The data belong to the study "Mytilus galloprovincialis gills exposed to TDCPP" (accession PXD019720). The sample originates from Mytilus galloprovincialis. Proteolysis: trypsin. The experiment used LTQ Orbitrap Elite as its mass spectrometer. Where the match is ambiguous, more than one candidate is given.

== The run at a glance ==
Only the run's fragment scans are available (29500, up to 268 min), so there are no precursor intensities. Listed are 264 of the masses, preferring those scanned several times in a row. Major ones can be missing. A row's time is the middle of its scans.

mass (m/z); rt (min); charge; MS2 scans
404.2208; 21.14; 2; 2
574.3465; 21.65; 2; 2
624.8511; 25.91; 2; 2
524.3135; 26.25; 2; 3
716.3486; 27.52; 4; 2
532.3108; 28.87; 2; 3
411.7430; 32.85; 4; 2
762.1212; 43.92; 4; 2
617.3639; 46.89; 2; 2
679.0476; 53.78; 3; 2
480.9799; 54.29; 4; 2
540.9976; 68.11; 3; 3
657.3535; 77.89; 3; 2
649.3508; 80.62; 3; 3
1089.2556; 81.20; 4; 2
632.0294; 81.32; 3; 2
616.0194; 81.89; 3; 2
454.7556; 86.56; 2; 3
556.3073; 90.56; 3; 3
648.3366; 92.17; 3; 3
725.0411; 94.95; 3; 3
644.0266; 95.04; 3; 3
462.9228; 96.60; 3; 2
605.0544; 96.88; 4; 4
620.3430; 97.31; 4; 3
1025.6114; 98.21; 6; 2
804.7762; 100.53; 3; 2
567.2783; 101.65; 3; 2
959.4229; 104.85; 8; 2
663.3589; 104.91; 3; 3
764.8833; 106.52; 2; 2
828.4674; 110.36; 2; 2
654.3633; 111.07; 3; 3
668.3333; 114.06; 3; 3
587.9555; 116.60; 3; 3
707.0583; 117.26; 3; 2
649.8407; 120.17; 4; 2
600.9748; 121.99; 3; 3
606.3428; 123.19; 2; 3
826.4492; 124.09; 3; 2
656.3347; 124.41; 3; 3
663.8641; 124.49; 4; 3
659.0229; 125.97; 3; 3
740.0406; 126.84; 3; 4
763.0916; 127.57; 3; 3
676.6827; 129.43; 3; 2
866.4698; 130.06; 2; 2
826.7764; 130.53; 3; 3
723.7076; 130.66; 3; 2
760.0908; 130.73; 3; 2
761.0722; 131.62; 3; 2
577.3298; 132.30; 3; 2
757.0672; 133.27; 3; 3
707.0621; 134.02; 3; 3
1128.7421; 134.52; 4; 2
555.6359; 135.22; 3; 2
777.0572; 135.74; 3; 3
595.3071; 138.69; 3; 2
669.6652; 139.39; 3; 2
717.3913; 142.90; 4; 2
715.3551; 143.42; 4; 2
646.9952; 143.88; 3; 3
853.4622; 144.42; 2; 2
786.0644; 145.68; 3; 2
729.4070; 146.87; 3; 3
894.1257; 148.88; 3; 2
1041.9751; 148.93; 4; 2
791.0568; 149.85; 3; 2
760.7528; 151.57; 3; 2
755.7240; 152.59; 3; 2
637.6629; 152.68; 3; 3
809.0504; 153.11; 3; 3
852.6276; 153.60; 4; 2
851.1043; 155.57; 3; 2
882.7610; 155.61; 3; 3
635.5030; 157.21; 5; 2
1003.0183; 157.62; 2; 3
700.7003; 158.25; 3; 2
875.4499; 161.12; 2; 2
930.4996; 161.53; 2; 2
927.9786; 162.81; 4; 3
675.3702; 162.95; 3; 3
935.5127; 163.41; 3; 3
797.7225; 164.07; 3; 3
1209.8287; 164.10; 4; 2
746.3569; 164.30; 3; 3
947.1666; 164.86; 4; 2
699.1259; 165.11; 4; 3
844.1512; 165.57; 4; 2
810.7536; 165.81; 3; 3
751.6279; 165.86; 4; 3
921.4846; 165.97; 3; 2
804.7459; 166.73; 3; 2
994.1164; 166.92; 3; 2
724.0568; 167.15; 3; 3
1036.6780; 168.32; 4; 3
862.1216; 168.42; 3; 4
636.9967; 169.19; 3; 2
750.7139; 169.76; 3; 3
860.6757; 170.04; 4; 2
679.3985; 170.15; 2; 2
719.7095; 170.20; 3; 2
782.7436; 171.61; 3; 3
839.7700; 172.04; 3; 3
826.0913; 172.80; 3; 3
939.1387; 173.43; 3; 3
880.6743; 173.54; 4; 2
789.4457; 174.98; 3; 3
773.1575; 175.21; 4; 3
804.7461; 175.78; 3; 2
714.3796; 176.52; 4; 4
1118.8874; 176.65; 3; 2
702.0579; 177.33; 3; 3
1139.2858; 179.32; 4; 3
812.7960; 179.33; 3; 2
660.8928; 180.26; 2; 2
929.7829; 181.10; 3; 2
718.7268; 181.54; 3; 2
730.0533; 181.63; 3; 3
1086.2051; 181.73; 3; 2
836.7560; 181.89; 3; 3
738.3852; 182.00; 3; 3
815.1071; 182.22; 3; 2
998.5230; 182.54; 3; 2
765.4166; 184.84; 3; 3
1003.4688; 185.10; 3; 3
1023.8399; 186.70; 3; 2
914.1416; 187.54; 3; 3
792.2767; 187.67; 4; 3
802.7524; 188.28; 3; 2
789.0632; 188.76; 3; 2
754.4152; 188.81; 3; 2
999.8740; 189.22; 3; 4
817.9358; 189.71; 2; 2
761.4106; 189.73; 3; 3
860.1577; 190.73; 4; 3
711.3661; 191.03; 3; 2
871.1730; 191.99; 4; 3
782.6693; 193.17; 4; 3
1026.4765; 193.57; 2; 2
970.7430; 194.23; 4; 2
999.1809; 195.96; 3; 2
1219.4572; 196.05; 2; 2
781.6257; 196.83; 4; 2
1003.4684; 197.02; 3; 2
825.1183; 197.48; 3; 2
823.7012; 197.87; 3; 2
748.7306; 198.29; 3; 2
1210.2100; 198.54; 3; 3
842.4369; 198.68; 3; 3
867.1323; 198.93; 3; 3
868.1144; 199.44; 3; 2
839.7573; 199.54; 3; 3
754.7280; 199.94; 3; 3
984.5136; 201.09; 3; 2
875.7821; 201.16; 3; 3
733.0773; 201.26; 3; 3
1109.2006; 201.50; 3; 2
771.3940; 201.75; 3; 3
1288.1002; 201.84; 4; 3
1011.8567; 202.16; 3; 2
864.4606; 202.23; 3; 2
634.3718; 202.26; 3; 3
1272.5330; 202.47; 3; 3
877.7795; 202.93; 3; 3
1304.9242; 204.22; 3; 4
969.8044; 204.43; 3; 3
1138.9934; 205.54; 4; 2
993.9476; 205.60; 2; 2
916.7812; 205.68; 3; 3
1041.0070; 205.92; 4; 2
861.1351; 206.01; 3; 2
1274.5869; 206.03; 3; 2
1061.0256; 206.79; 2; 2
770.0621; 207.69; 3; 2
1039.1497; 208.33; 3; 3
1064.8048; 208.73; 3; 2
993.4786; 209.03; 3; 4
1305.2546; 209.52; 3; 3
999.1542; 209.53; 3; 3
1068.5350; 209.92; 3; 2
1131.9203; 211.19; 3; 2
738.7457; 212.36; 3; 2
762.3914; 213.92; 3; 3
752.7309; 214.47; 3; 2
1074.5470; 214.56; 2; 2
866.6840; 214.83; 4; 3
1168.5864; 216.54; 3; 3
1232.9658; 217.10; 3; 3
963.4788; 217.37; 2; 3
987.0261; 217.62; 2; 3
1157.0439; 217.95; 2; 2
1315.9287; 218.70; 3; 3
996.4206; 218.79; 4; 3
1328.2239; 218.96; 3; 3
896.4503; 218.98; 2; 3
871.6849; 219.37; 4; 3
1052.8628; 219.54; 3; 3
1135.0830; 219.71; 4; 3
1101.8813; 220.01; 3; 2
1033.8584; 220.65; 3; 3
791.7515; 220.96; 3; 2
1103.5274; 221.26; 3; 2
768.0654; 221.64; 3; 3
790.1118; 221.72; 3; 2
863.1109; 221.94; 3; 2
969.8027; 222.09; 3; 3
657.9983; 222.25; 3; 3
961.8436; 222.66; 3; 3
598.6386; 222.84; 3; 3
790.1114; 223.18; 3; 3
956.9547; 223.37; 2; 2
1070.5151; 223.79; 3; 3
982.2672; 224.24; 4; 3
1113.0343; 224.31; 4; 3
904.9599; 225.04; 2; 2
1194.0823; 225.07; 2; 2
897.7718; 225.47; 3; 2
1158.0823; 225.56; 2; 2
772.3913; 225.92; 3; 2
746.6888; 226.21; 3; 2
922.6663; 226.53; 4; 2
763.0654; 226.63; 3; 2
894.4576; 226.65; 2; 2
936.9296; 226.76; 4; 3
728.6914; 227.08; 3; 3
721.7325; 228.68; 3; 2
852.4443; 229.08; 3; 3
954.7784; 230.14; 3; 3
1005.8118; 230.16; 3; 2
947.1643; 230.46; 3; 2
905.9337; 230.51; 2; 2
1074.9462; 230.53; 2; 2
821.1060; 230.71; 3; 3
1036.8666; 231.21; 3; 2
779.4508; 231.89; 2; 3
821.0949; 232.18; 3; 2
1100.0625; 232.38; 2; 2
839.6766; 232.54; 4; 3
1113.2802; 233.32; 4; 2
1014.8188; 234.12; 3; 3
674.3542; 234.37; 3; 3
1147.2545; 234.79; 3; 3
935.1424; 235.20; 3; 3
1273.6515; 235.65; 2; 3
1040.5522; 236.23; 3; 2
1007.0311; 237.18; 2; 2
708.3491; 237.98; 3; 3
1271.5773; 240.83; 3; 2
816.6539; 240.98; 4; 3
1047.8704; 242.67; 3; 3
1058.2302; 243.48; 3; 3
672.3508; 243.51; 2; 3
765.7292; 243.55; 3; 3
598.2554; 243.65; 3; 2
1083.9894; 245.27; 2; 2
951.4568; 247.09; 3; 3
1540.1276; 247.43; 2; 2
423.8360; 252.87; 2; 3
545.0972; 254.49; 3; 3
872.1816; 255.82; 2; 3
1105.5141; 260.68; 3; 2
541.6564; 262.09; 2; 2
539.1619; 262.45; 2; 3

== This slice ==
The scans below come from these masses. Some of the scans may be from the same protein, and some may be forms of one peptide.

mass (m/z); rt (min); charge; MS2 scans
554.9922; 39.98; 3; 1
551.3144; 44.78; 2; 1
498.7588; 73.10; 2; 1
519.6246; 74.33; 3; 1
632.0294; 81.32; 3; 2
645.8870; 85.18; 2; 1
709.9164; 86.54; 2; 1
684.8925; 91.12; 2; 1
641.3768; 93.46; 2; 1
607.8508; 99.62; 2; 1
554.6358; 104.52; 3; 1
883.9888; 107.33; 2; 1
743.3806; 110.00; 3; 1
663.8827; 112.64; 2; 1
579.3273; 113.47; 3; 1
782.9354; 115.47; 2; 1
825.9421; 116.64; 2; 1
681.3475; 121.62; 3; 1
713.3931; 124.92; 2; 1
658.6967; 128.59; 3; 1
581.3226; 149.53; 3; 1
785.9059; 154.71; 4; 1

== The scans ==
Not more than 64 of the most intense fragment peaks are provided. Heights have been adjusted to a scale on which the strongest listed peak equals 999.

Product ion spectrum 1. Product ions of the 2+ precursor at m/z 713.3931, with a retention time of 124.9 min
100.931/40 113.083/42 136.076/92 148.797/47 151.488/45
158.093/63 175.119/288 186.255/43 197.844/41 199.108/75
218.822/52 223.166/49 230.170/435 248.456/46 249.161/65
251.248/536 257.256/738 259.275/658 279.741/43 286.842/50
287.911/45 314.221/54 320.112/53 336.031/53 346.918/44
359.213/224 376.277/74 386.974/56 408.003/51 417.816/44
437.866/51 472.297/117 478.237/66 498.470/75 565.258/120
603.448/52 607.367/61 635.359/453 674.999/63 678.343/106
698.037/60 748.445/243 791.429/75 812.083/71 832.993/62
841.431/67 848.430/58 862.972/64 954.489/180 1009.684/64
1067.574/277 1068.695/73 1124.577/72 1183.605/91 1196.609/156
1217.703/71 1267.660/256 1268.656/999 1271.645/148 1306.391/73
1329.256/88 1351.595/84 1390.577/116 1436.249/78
Peak labels: 175.12 y(1), 565.26 y(5), 678.34 y(6), 791.43 y(7), 954.49 y(8), 1067.57 y(9), 359.21 b(1), 472.30 b(2), 635.36 b(3), 748.45 b(4), 158.09 y(1)-NH3, 607.37 a(3), 136.08 imm Y, 230.17 cleaved tag
Putative peptide: (tmt)-ELYILSSSER, almost certain
From: Hemicentin (MGAL_10B080493, A0A8B6D6P0)

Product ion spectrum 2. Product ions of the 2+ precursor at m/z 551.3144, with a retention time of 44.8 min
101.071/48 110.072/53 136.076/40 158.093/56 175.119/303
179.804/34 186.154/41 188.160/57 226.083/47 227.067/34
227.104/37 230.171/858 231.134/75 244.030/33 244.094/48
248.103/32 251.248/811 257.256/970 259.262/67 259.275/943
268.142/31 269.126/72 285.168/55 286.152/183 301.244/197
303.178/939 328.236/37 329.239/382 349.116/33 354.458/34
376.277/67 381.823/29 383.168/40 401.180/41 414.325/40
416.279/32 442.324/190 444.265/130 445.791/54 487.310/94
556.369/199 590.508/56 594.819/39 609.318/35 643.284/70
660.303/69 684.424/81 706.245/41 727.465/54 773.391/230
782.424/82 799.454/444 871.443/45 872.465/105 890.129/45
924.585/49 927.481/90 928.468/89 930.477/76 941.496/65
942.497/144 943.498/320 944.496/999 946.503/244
Peak labels: 175.12 y(1), 303.18 y(2), 660.30 y(5), 773.39 y(6), 329.24 b(1), 442.32 b(2), 556.37 b(3), 684.42 b(4), 799.45 b(5), 158.09 y(1)-NH3, 285.17 y(2)-H2O, 286.15 y(2)-NH3, 401.18 y(3)-NH3, 643.28 y(5)-NH3, 782.42 b(5)-NH3, 301.24 a(1), 414.33 a(2), 101.07 imm Q, 230.17 cleaved tag
Putative peptide: (tmt)-VLNQDQR, highly likely
From: Hemicentin (MGAL_10B080493, A0A8B6D6P0)

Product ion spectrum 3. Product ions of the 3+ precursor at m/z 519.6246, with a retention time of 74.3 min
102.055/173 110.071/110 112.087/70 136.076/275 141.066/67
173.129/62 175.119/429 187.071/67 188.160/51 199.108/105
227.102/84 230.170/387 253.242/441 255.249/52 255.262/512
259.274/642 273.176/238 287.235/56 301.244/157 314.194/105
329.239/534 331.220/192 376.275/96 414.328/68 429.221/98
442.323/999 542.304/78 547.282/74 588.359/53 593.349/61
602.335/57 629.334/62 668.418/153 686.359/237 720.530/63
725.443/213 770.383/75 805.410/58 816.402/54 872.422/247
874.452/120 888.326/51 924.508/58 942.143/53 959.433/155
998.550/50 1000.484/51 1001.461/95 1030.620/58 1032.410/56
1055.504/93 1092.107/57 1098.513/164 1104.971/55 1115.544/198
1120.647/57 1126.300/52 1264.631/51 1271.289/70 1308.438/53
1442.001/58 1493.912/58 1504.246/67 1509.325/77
Peak labels: 175.12 y(1), 331.22 y(2), 1115.54 y(10), 329.24 b(1), 442.32 b(2), 668.42 b(4), 725.44 b(5), 314.19 y(2)-NH3, 429.22 y(3)-NH3, 542.30 y(4)-NH3, 629.33 y(5)-NH3, 686.36 y(6)-NH3, 872.42 y(8)-NH3, 1000.48 y(9)-H2O, 1001.46 y(9)-NH3, 1098.51 y(10)-NH3, 301.24 a(1), 414.33 a(2), 187.07 int EG, 199.11 int PE-CO, 227.10 int PE, 102.06 imm E, 112.09 imm R-NH3, 230.17 cleaved tag
Putative peptide: (tmt)-VLPEGEGSIDRR, almost certain
From: Erythrocyte membrane protein band 4.1 (MGAL_10B088101, A0A8B6FT17)

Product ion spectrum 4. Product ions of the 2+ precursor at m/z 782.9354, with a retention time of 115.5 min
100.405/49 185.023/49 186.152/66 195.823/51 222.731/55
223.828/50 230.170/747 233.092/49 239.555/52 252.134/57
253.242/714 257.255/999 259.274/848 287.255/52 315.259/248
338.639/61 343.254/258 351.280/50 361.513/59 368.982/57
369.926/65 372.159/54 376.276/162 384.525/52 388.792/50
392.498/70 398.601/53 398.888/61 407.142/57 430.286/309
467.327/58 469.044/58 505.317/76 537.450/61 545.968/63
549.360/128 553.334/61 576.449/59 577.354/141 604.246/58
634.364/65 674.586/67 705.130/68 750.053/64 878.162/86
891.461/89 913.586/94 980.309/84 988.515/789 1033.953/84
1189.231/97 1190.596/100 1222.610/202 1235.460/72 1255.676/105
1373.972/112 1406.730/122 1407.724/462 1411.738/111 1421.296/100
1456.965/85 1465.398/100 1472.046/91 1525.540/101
Peak labels: 376.28 y(1), 505.32 y(2), 634.36 y(3), 891.46 y(5), 988.52 y(6), 1222.61 y(8), 343.25 b(1), 430.29 b(2), 577.35 b(3), 315.26 a(1), 549.36 a(3), 230.17 cleaved tag
Putative peptide: (tmt)-ISFPQEEEK(tmt), almost certain
From: Isoleucine--tRNA ligase, cytoplasmic (MGAL_10B019699, A0A8B6DZ60)

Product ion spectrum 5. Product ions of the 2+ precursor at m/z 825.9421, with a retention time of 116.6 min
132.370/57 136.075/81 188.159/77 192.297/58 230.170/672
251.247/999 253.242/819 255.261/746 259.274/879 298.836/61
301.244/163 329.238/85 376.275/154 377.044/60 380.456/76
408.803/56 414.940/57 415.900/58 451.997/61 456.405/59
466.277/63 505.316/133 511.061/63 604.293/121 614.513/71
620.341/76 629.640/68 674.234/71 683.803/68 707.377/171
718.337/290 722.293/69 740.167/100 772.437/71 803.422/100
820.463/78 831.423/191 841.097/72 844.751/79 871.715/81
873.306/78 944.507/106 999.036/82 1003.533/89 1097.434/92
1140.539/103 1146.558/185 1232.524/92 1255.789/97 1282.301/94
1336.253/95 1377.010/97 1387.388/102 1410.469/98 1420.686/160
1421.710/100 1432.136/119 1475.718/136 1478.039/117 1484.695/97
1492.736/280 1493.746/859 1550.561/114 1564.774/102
Peak labels: 376.28 y(1), 505.32 y(2), 620.34 y(3), 707.38 y(4), 820.46 y(5), 329.24 b(1), 604.29 b(3), 718.34 b(4), 831.42 b(5), 944.51 b(6), 1146.56 b(8), 803.42 y(5)-NH3, 301.24 a(1), 230.17 cleaved tag
Putative peptide: (tmt)-VC(cam)DNLLSDEK(tmt), almost certain
From: Uncharacterized protein (MGAL_10B000692, A0A8B6E764)

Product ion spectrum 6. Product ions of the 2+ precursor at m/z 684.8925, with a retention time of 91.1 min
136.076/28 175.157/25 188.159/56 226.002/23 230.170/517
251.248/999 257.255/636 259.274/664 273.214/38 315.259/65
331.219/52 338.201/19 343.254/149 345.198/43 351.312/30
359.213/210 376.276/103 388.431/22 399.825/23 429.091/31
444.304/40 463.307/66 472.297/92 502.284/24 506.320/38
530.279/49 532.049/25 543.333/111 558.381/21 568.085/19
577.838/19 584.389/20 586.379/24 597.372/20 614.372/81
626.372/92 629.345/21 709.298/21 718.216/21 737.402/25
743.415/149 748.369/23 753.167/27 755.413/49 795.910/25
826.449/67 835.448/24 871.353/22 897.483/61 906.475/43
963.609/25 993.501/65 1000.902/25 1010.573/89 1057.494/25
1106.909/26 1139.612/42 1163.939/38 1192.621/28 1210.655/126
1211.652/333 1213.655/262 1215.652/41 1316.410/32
Peak labels: 376.28 y(1), 463.31 y(2), 626.37 y(3), 755.41 y(4), 826.45 y(5), 897.48 y(6), 1010.57 y(7), 359.21 b(1), 472.30 b(2), 543.33 b(3), 614.37 b(4), 743.42 b(5), 906.48 b(6), 993.50 b(7), 737.40 y(4)-H2O, 331.22 a(1), 444.30 a(2), 586.38 a(4), 136.08 imm Y, 230.17 cleaved tag
Putative peptide: (tmt)-ELAAEYSK(tmt), almost certain
From: Vacuolar protein sorting-associated protein 13A/C (MGAL_10B070249, A0A8B6GML2)

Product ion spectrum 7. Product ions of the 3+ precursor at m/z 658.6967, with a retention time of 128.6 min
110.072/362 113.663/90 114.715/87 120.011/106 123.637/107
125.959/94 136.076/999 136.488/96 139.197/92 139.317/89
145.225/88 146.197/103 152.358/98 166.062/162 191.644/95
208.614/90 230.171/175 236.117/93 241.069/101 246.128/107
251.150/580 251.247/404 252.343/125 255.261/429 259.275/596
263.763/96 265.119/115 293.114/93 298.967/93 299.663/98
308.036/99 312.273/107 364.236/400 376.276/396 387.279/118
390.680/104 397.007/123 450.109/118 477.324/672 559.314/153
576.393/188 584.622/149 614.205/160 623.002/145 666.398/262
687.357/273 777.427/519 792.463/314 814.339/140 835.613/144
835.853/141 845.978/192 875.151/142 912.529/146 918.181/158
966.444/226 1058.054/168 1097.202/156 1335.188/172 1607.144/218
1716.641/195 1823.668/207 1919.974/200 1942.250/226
Peak labels: 376.28 y(1), 576.39 y(3), 792.46 y(5), 251.15 b(2), 364.24 b(3), 477.32 b(4), 777.43 b(7), 110.07 imm H, 136.08 imm Y, 230.17 cleaved tag
Putative peptide: IHLLDGQLYETDVTK(tmt), almost certain
From: Erythrocyte membrane protein band 4.1 (MGAL_10B088101, A0A8B6FT17)

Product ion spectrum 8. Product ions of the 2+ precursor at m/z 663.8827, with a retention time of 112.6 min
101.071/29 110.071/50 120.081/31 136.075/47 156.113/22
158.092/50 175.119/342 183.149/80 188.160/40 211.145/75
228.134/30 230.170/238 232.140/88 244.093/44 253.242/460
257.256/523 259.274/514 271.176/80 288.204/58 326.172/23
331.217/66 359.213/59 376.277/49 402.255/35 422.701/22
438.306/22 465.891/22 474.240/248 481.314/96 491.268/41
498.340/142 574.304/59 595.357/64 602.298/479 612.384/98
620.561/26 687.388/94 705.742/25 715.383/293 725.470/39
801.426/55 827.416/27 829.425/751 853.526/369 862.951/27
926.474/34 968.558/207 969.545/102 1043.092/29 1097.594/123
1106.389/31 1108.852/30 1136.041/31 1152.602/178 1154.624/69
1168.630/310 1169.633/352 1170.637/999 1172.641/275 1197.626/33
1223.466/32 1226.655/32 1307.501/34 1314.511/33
Peak labels: 175.12 y(1), 288.20 y(2), 498.34 y(4), 612.38 y(5), 725.47 y(6), 853.53 y(7), 968.56 y(8), 359.21 b(1), 474.24 b(2), 602.30 b(3), 715.38 b(4), 829.43 b(5), 926.47 b(6), 158.09 y(1)-NH3, 271.18 y(2)-NH3, 481.31 y(4)-NH3, 595.36 y(5)-NH3, 331.22 a(1), 574.30 a(3), 687.39 a(4), 801.43 a(5), 101.07 imm Q, 230.17 cleaved tag
Putative peptide: (tmt)-EDQINPLLR, almost certain
From: Large ribosomal subunit protein uL30 (MGAL_10B033177, A0A8B6E6I0)

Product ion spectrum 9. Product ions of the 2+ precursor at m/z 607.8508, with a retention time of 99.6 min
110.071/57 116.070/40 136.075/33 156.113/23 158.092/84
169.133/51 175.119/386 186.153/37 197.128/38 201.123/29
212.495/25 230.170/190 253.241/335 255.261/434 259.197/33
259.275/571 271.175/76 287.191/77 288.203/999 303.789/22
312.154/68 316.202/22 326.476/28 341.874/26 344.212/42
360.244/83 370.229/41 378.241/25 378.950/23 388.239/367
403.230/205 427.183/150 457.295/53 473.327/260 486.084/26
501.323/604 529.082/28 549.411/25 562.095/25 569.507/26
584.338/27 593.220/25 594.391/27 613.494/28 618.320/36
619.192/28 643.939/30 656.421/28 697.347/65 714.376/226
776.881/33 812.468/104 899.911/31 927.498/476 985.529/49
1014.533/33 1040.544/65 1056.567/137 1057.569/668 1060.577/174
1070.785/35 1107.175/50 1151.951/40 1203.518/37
Peak labels: 175.12 y(1), 288.20 y(2), 403.23 y(3), 714.38 y(6), 287.19 b(1), 388.24 b(2), 501.32 b(3), 812.47 b(6), 927.50 b(7), 158.09 y(1)-NH3, 271.18 y(2)-NH3, 697.35 y(6)-NH3, 370.23 b(2)-H2O, 259.20 a(1), 360.24 a(2), 473.33 a(3), 169.13 int PV-CO, 197.13 int PV, 312.15 int PVD, 427.18 int PVDD, 230.17 cleaved tag
Putative peptide: (tmt)-GTIPVDDLR, almost certain
From: Calmodulin (MGAL_10B040851, A0A8B6H905)

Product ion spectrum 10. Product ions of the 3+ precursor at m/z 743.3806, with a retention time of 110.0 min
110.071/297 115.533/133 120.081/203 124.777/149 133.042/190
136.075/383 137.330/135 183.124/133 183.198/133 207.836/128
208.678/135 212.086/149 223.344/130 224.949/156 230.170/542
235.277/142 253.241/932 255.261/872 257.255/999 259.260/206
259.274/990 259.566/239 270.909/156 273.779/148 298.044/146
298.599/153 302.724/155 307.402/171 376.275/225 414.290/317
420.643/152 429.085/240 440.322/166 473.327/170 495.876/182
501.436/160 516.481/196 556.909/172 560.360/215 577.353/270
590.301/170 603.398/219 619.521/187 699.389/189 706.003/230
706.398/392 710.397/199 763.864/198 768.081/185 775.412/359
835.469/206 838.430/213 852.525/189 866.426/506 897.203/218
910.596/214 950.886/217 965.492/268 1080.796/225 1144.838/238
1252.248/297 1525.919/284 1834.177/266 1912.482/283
Peak labels: 376.28 y(1), 835.47 y(6), 414.29 b(2), 577.35 b(3), 706.40 b(4), 866.43 b(5), 965.49 b(6), 560.36 y(3)-H2O, 838.43 a(5), 133.04 imm C(cam), 136.08 imm Y, 230.17 cleaved tag
Putative peptide: (tmt)-AIYEC(cam)VANNEAGETTK(tmt), highly likely
From: Hemicentin (MGAL_10B080493, A0A8B6D6P0)

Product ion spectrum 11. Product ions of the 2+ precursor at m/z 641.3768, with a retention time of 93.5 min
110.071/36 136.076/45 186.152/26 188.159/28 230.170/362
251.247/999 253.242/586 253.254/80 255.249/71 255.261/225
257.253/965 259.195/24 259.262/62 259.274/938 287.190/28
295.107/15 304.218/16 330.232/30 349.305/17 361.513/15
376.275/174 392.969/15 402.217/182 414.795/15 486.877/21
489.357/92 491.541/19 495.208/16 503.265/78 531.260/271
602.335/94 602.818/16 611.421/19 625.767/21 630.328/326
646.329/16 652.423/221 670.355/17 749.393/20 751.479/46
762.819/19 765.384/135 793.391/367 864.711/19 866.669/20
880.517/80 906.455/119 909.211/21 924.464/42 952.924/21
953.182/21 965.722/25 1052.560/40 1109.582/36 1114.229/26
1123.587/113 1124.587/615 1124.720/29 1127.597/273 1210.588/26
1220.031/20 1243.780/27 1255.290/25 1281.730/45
Peak labels: 376.28 y(1), 489.36 y(2), 652.42 y(3), 287.19 b(1), 402.22 b(2), 531.26 b(3), 630.33 b(4), 793.39 b(5), 259.20 a(1), 503.27 a(3), 602.34 a(4), 136.08 imm Y, 230.17 cleaved tag
Putative peptide: (tmt)-GDEVYIK(tmt), almost certain
From: C1q domain-containing protein (MGAL_10B058542, A0A8B6DVP0)

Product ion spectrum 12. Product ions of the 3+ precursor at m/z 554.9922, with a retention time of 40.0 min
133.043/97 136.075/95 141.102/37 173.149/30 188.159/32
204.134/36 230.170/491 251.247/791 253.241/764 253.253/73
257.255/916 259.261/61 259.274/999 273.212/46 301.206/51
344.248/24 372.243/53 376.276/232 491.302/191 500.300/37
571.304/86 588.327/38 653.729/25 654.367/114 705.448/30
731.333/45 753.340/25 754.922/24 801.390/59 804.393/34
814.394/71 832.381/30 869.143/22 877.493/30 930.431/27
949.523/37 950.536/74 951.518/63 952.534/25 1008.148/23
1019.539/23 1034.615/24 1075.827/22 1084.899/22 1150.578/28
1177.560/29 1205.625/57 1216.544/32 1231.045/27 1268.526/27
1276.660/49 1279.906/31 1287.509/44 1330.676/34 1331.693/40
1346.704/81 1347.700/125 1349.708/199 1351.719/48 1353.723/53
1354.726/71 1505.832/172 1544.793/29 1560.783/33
Peak labels: 376.28 y(1), 1034.62 y(5), 301.21 b(1), 372.24 b(2), 500.30 b(3), 801.39 b(6), 930.43 b(7), 273.21 a(1), 344.25 a(2), 230.17 cleaved tag
Putative peptide: (tmt)-AAQEGDEK(tmt)K(tmt), highly likely
From: Vacuolar protein sorting-associated protein 13A/C (MGAL_10B070249, A0A8B6GML2)

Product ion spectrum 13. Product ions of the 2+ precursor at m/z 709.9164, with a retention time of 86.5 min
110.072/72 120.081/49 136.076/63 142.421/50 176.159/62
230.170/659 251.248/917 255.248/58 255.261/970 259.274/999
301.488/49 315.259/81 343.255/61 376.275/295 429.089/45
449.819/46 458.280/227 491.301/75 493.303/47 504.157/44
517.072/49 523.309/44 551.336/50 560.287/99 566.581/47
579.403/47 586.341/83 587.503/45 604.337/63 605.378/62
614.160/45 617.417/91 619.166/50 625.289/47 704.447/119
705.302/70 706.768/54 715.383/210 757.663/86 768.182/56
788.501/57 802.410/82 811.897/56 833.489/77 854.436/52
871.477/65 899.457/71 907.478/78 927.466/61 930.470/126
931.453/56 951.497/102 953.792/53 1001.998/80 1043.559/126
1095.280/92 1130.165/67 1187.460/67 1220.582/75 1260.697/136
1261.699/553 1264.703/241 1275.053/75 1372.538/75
Peak labels: 376.28 y(1), 605.38 y(4), 704.45 y(5), 833.49 y(6), 343.26 b(1), 458.28 b(2), 586.34 b(3), 715.38 b(4), 871.48 b(6), 1043.56 b(8), 854.44 b(6)-NH3, 315.26 a(1), 230.17 cleaved tag
Putative peptide: (tmt)-IDQEVGTAK(tmt), almost certain
From: Charged multivesicular body protein 4 (MGAL_10B035934, A0A8B6C563)

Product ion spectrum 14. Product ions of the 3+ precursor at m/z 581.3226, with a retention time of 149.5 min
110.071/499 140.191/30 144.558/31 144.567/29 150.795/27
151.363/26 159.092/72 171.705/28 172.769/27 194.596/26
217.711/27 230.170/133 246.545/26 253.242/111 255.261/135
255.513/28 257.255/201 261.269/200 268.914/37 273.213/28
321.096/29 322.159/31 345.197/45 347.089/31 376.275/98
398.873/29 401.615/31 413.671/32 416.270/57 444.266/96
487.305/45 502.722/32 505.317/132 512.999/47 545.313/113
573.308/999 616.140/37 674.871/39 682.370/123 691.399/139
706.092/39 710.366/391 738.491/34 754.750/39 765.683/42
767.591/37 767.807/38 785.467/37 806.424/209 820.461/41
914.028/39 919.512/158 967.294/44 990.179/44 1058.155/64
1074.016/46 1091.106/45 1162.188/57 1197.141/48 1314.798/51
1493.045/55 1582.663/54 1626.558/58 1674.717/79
Peak labels: 376.28 y(1), 505.32 y(2), 691.40 y(3), 806.42 y(4), 919.51 y(5), 345.20 b(1), 444.27 b(2), 573.31 b(3), 710.37 b(4), 487.31 y(2)-H2O, 416.27 a(2), 545.31 a(3), 682.37 a(4), 110.07 imm H, 159.09 imm W, 230.17 cleaved tag
Putative peptide: (tmt)-DVEHILDWEK(tmt), almost certain
From: Aconitate hydratase (MGAL_10B028179, A0A8B6GTU2)

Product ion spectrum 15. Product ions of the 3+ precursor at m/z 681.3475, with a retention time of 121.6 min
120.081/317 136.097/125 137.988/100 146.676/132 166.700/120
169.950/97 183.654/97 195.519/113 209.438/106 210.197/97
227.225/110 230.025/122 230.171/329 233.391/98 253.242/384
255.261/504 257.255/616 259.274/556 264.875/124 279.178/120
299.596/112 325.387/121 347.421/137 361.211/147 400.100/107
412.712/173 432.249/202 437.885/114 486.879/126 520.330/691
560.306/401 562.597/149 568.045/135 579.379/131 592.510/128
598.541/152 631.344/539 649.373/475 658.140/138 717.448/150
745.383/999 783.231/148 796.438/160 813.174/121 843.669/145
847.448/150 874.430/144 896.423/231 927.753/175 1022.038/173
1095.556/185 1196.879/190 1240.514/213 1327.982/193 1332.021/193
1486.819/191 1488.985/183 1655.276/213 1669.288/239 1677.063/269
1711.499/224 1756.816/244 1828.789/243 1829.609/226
Peak labels: 520.33 y(3), 649.37 y(4), 796.44 y(5), 361.21 b(1), 432.25 b(2), 560.31 b(3), 631.34 b(4), 745.38 b(5), 120.08 imm F, 230.17 cleaved tag
Putative peptide: (tmt)-MAQANLDGTDFEGSK(tmt), almost certain
From: RNA-binding protein 4 (MGAL_10B054948, A0A8B6F942)

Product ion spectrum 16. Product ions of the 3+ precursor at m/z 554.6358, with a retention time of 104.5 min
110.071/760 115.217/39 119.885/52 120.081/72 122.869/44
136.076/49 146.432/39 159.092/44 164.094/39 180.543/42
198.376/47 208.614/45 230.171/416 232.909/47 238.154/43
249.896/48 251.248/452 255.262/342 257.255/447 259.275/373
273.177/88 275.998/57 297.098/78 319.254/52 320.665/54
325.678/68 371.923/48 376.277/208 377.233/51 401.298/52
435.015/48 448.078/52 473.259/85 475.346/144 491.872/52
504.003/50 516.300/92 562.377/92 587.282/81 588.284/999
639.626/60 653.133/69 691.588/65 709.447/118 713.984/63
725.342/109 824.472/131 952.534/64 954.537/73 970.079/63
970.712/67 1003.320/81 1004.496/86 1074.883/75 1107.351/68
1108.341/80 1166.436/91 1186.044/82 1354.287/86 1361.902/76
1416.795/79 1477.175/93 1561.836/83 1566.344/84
Peak labels: 376.28 y(1), 475.35 y(2), 562.38 y(3), 709.45 y(4), 824.47 y(5), 473.26 b(3), 588.28 b(4), 725.34 b(5), 273.18 y(3)-NH3^2, 110.07 imm H, 120.08 imm F, 230.17 cleaved tag
Putative peptide: (tmt)-AGDDHIDFSVK(tmt), almost certain
From: Hemicentin (MGAL_10B080493, A0A8B6D6P0)

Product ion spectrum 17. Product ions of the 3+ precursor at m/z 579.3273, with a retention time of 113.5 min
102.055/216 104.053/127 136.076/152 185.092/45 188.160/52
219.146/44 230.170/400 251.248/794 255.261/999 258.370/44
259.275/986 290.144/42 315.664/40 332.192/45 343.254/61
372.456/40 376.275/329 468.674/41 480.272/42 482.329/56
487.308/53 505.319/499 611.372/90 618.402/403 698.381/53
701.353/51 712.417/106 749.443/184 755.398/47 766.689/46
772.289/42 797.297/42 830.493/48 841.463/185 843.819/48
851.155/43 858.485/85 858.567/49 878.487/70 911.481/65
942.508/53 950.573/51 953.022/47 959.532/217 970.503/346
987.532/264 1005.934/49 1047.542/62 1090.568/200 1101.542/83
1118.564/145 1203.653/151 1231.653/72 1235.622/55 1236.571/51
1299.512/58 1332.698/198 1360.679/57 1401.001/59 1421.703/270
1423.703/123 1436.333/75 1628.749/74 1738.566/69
Peak labels: 376.28 y(1), 505.32 y(2), 618.40 y(3), 749.44 y(4), 878.49 y(5), 343.25 b(1), 858.49 b(5), 987.53 b(6), 1118.56 b(7), 1231.65 b(8), 1360.68 b(9), 487.31 y(2)-H2O, 1090.57 y(7)-H2O, 482.33 b(2)-NH3, 611.37 b(3)-NH3, 712.42 b(4)-NH3, 841.46 b(5)-NH3, 970.50 b(6)-NH3, 1101.54 b(7)-NH3, 830.49 a(5), 959.53 a(6), 1203.65 a(8), 1332.70 a(9), 102.06 imm E, 104.05 imm M, 230.17 cleaved tag
Putative peptide: (tmt)-LRETEEMLEK(tmt), almost certain
From: Charged multivesicular body protein 4 (MGAL_10B035934, A0A8B6C563)

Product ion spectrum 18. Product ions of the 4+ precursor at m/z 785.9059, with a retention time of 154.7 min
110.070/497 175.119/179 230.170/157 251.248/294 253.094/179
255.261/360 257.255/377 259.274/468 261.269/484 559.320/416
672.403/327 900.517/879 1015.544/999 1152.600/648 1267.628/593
Peak labels: 175.12 y(1), 559.32 y(5), 672.40 y(6), 900.52 y(8), 1015.54 y(9), 1152.60 y(10), 1267.63 y(11), 253.09 int DH, 110.07 imm H, 230.17 cleaved tag
Putative peptide: (tmt)-K(tmt)VVITDEGDDDDLDHDDLLAEAIR, highly likely
From: Erythrocyte membrane protein band 4.1 (MGAL_10B088101, A0A8B6FT17)

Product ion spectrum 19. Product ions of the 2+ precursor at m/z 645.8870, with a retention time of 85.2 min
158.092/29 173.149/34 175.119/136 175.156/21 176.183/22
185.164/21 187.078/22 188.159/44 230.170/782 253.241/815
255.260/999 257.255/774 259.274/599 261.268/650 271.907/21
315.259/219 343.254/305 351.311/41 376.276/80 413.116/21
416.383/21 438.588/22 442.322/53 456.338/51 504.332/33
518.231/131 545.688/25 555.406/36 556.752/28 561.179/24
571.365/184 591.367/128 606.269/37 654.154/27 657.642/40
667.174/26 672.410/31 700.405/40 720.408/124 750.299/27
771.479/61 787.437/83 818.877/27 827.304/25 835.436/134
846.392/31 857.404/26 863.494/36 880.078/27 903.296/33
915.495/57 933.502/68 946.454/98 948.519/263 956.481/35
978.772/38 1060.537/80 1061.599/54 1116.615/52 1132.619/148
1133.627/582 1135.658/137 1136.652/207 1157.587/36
Peak labels: 376.28 y(1), 504.33 y(2), 591.37 y(3), 720.41 y(4), 835.44 y(5), 948.52 y(6), 343.25 b(1), 456.34 b(2), 571.37 b(3), 700.41 b(4), 787.44 b(5), 915.50 b(6), 315.26 a(1), 672.41 a(4), 230.17 cleaved tag
Putative peptide: (tmt)-IIDESQK(tmt), highly likely
From: Isoleucine--tRNA ligase, cytoplasmic (MGAL_10B019699, A0A8B6DZ60)

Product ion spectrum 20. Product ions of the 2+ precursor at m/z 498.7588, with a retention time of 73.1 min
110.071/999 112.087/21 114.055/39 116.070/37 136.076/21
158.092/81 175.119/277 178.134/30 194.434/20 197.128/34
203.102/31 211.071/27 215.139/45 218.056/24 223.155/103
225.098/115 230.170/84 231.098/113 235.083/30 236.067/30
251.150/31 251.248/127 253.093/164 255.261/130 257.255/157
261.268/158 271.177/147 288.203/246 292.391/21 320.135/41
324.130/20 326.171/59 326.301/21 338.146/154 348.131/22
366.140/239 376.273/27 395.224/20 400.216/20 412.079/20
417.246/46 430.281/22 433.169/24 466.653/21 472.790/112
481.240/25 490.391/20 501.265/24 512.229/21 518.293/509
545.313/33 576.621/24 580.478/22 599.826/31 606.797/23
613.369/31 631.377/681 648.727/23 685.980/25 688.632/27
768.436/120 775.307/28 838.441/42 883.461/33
Peak labels: 175.12 y(1), 288.20 y(2), 417.25 y(3), 518.29 y(4), 631.38 y(5), 768.44 y(6), 883.46 y(7), 114.06 b(1), 366.14 b(3), 158.09 y(1)-NH3, 271.18 y(2)-NH3, 400.22 y(3)-NH3, 501.27 y(4)-NH3, 613.37 y(5)-H2O, 211.07 b(2)-H2O, 348.13 b(3)-H2O, 338.15 a(3), 197.13 int IT-H2O, 203.10 int TE-CO, 215.14 int IT, 223.16 int HI-CO, 225.10 int DH-CO, 231.10 int TE, 251.15 int HI, 253.09 int DH, 481.24 int HITE, 110.07 imm H, 112.09 imm R-NH3
Putative peptide: (ac)-ADHITELR, almost certain
From: EF-hand domain-containing protein (MGAL_10B037104, A0A8B6C7W5)

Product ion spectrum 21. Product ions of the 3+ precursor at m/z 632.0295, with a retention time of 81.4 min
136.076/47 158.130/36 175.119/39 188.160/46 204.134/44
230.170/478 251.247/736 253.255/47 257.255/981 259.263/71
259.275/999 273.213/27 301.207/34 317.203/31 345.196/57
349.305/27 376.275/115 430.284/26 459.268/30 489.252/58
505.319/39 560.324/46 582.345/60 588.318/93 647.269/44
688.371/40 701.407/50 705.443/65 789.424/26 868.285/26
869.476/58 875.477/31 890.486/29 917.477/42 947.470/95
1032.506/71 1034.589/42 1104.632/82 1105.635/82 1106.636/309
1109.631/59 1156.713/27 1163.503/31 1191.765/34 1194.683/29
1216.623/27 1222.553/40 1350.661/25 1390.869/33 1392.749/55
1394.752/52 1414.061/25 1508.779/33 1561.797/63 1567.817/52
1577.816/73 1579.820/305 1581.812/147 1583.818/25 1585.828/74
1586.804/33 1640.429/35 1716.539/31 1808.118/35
Peak labels: 376.28 y(1), 505.32 y(2), 1106.64 y(5), 345.20 b(1), 489.25 b(3), 588.32 b(4), 701.41 b(5), 917.48 b(7), 1032.51 b(8), 317.20 a(1), 560.32 a(4), 230.17 cleaved tag
Putative peptide: (tmt)-DGSVLSEDK(tmt)EK(tmt), highly likely
From: Hemicentin (MGAL_10B080493, A0A8B6D6P0)

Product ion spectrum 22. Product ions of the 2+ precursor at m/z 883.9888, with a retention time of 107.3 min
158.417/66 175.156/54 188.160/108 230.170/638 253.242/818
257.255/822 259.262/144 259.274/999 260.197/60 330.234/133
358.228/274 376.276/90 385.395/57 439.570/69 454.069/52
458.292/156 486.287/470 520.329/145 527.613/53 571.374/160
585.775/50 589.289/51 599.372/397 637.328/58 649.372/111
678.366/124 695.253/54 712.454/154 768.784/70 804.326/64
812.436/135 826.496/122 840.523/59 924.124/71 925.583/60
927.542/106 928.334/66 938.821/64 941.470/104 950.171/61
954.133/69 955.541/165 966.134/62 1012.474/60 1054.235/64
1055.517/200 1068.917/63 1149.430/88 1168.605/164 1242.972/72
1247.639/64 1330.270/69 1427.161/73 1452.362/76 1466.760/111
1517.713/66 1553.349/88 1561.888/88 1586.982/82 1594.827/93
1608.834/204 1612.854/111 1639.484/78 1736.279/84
Peak labels: 376.28 y(1), 520.33 y(3), 649.37 y(4), 812.44 y(5), 941.47 y(6), 1055.52 y(7), 1168.61 y(8), 358.23 b(1), 486.29 b(2), 599.37 b(3), 712.45 b(4), 826.50 b(5), 955.54 b(6), 1247.64 b(8), 330.23 a(1), 458.29 a(2), 571.37 a(3), 927.54 a(6), 230.17 cleaved tag
Putative peptide: (tmt)-QQIINEYESGK(tmt), almost certain
From: Putative transcription factor (MGAL_10B005941, A0A8B6G567)

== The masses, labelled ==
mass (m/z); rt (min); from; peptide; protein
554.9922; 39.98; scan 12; (tmt)-AAQEGDEK(tmt)K(tmt); Vacuolar protein sorting-associated protein 13A/C (A0A8B6GML2)
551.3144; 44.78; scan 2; (tmt)-VLNQDQR; Hemicentin (A0A8B6D6P0)
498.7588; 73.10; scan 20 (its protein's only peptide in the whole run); (ac)-ADHITELR; EF-hand domain-containing protein (A0A8B6C7W5) (rests on one peptide)
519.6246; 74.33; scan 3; (tmt)-VLPEGEGSIDRR; Erythrocyte membrane protein band 4.1 (A0A8B6FT17)
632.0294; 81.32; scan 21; (tmt)-DGSVLSEDK(tmt)EK(tmt); Hemicentin (A0A8B6D6P0)
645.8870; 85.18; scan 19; (tmt)-IIDESQK(tmt); Isoleucine--tRNA ligase, cytoplasmic (A0A8B6DZ60)
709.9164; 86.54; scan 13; (tmt)-IDQEVGTAK(tmt); Charged multivesicular body protein 4 (A0A8B6C563)
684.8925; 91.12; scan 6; (tmt)-ELAAEYSK(tmt); Vacuolar protein sorting-associated protein 13A/C (A0A8B6GML2)
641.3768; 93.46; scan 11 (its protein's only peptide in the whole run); (tmt)-GDEVYIK(tmt); C1q domain-containing protein (A0A8B6DVP0) (rests on one peptide)
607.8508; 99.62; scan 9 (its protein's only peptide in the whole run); (tmt)-GTIPVDDLR; Calmodulin (A0A8B6H905) (rests on one peptide)
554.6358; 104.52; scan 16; (tmt)-AGDDHIDFSVK(tmt); Hemicentin (A0A8B6D6P0)
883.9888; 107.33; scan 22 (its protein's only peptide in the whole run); (tmt)-QQIINEYESGK(tmt); Putative transcription factor (A0A8B6G567) (rests on one peptide)
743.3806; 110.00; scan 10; (tmt)-AIYEC(cam)VANNEAGETTK(tmt); Hemicentin (A0A8B6D6P0)
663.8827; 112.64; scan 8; (tmt)-EDQINPLLR; Large ribosomal subunit protein uL30 (A0A8B6E6I0)
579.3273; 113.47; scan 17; (tmt)-LRETEEMLEK(tmt); Charged multivesicular body protein 4 (A0A8B6C563)
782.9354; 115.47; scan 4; (tmt)-ISFPQEEEK(tmt); Isoleucine--tRNA ligase, cytoplasmic (A0A8B6DZ60)
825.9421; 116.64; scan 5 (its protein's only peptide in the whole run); (tmt)-VC(cam)DNLLSDEK(tmt); Uncharacterized protein (A0A8B6E764) (rests on one peptide)
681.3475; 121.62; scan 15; (tmt)-MAQANLDGTDFEGSK(tmt); RNA-binding protein 4 (A0A8B6F942)
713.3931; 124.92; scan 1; (tmt)-ELYILSSSER; Hemicentin (A0A8B6D6P0)
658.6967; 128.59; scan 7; IHLLDGQLYETDVTK(tmt); Erythrocyte membrane protein band 4.1 (A0A8B6FT17)
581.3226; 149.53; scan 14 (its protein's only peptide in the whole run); (tmt)-DVEHILDWEK(tmt); Aconitate hydratase (A0A8B6GTU2) (rests on one peptide)
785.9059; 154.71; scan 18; (tmt)-K(tmt)VVITDEGDDDDLDHDDLLAEAIR; Erythrocyte membrane protein band 4.1 (A0A8B6FT17)

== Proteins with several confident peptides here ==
- Scans 1, 2, 10, 16 and 21: 5 peptides of Hemicentin (MGAL_10B080493, A0A8B6D6P0). These scans cover residues 255-270, 708-717, 730-740, 783-793 and 1163-1169 of its 2015 residues.
- Scans 3, 7 and 18: 3 peptides of Erythrocyte membrane protein band 4.1 (MGAL_10B088101, A0A8B6FT17). These scans cover residues 196-210, 874-885 and 964-987 of its 1012 residues.
- Scans 4 and 19: 2 peptides of Isoleucine--tRNA ligase, cytoplasmic (MGAL_10B019699, A0A8B6DZ60). These scans cover residues 9-17 and 1050-1056 of its 1274 residues.
- Scans 6 and 12: 2 peptides of Vacuolar protein sorting-associated protein 13A/C (MGAL_10B070249, A0A8B6GML2). These scans cover residues 1192-1199 and 1943-1951 of its 2456 residues.
- Scans 13 and 17: 2 peptides of Charged multivesicular body protein 4 (MGAL_10B035934, A0A8B6C563). These scans cover residues 28-37 and 46-54 of its 221 residues.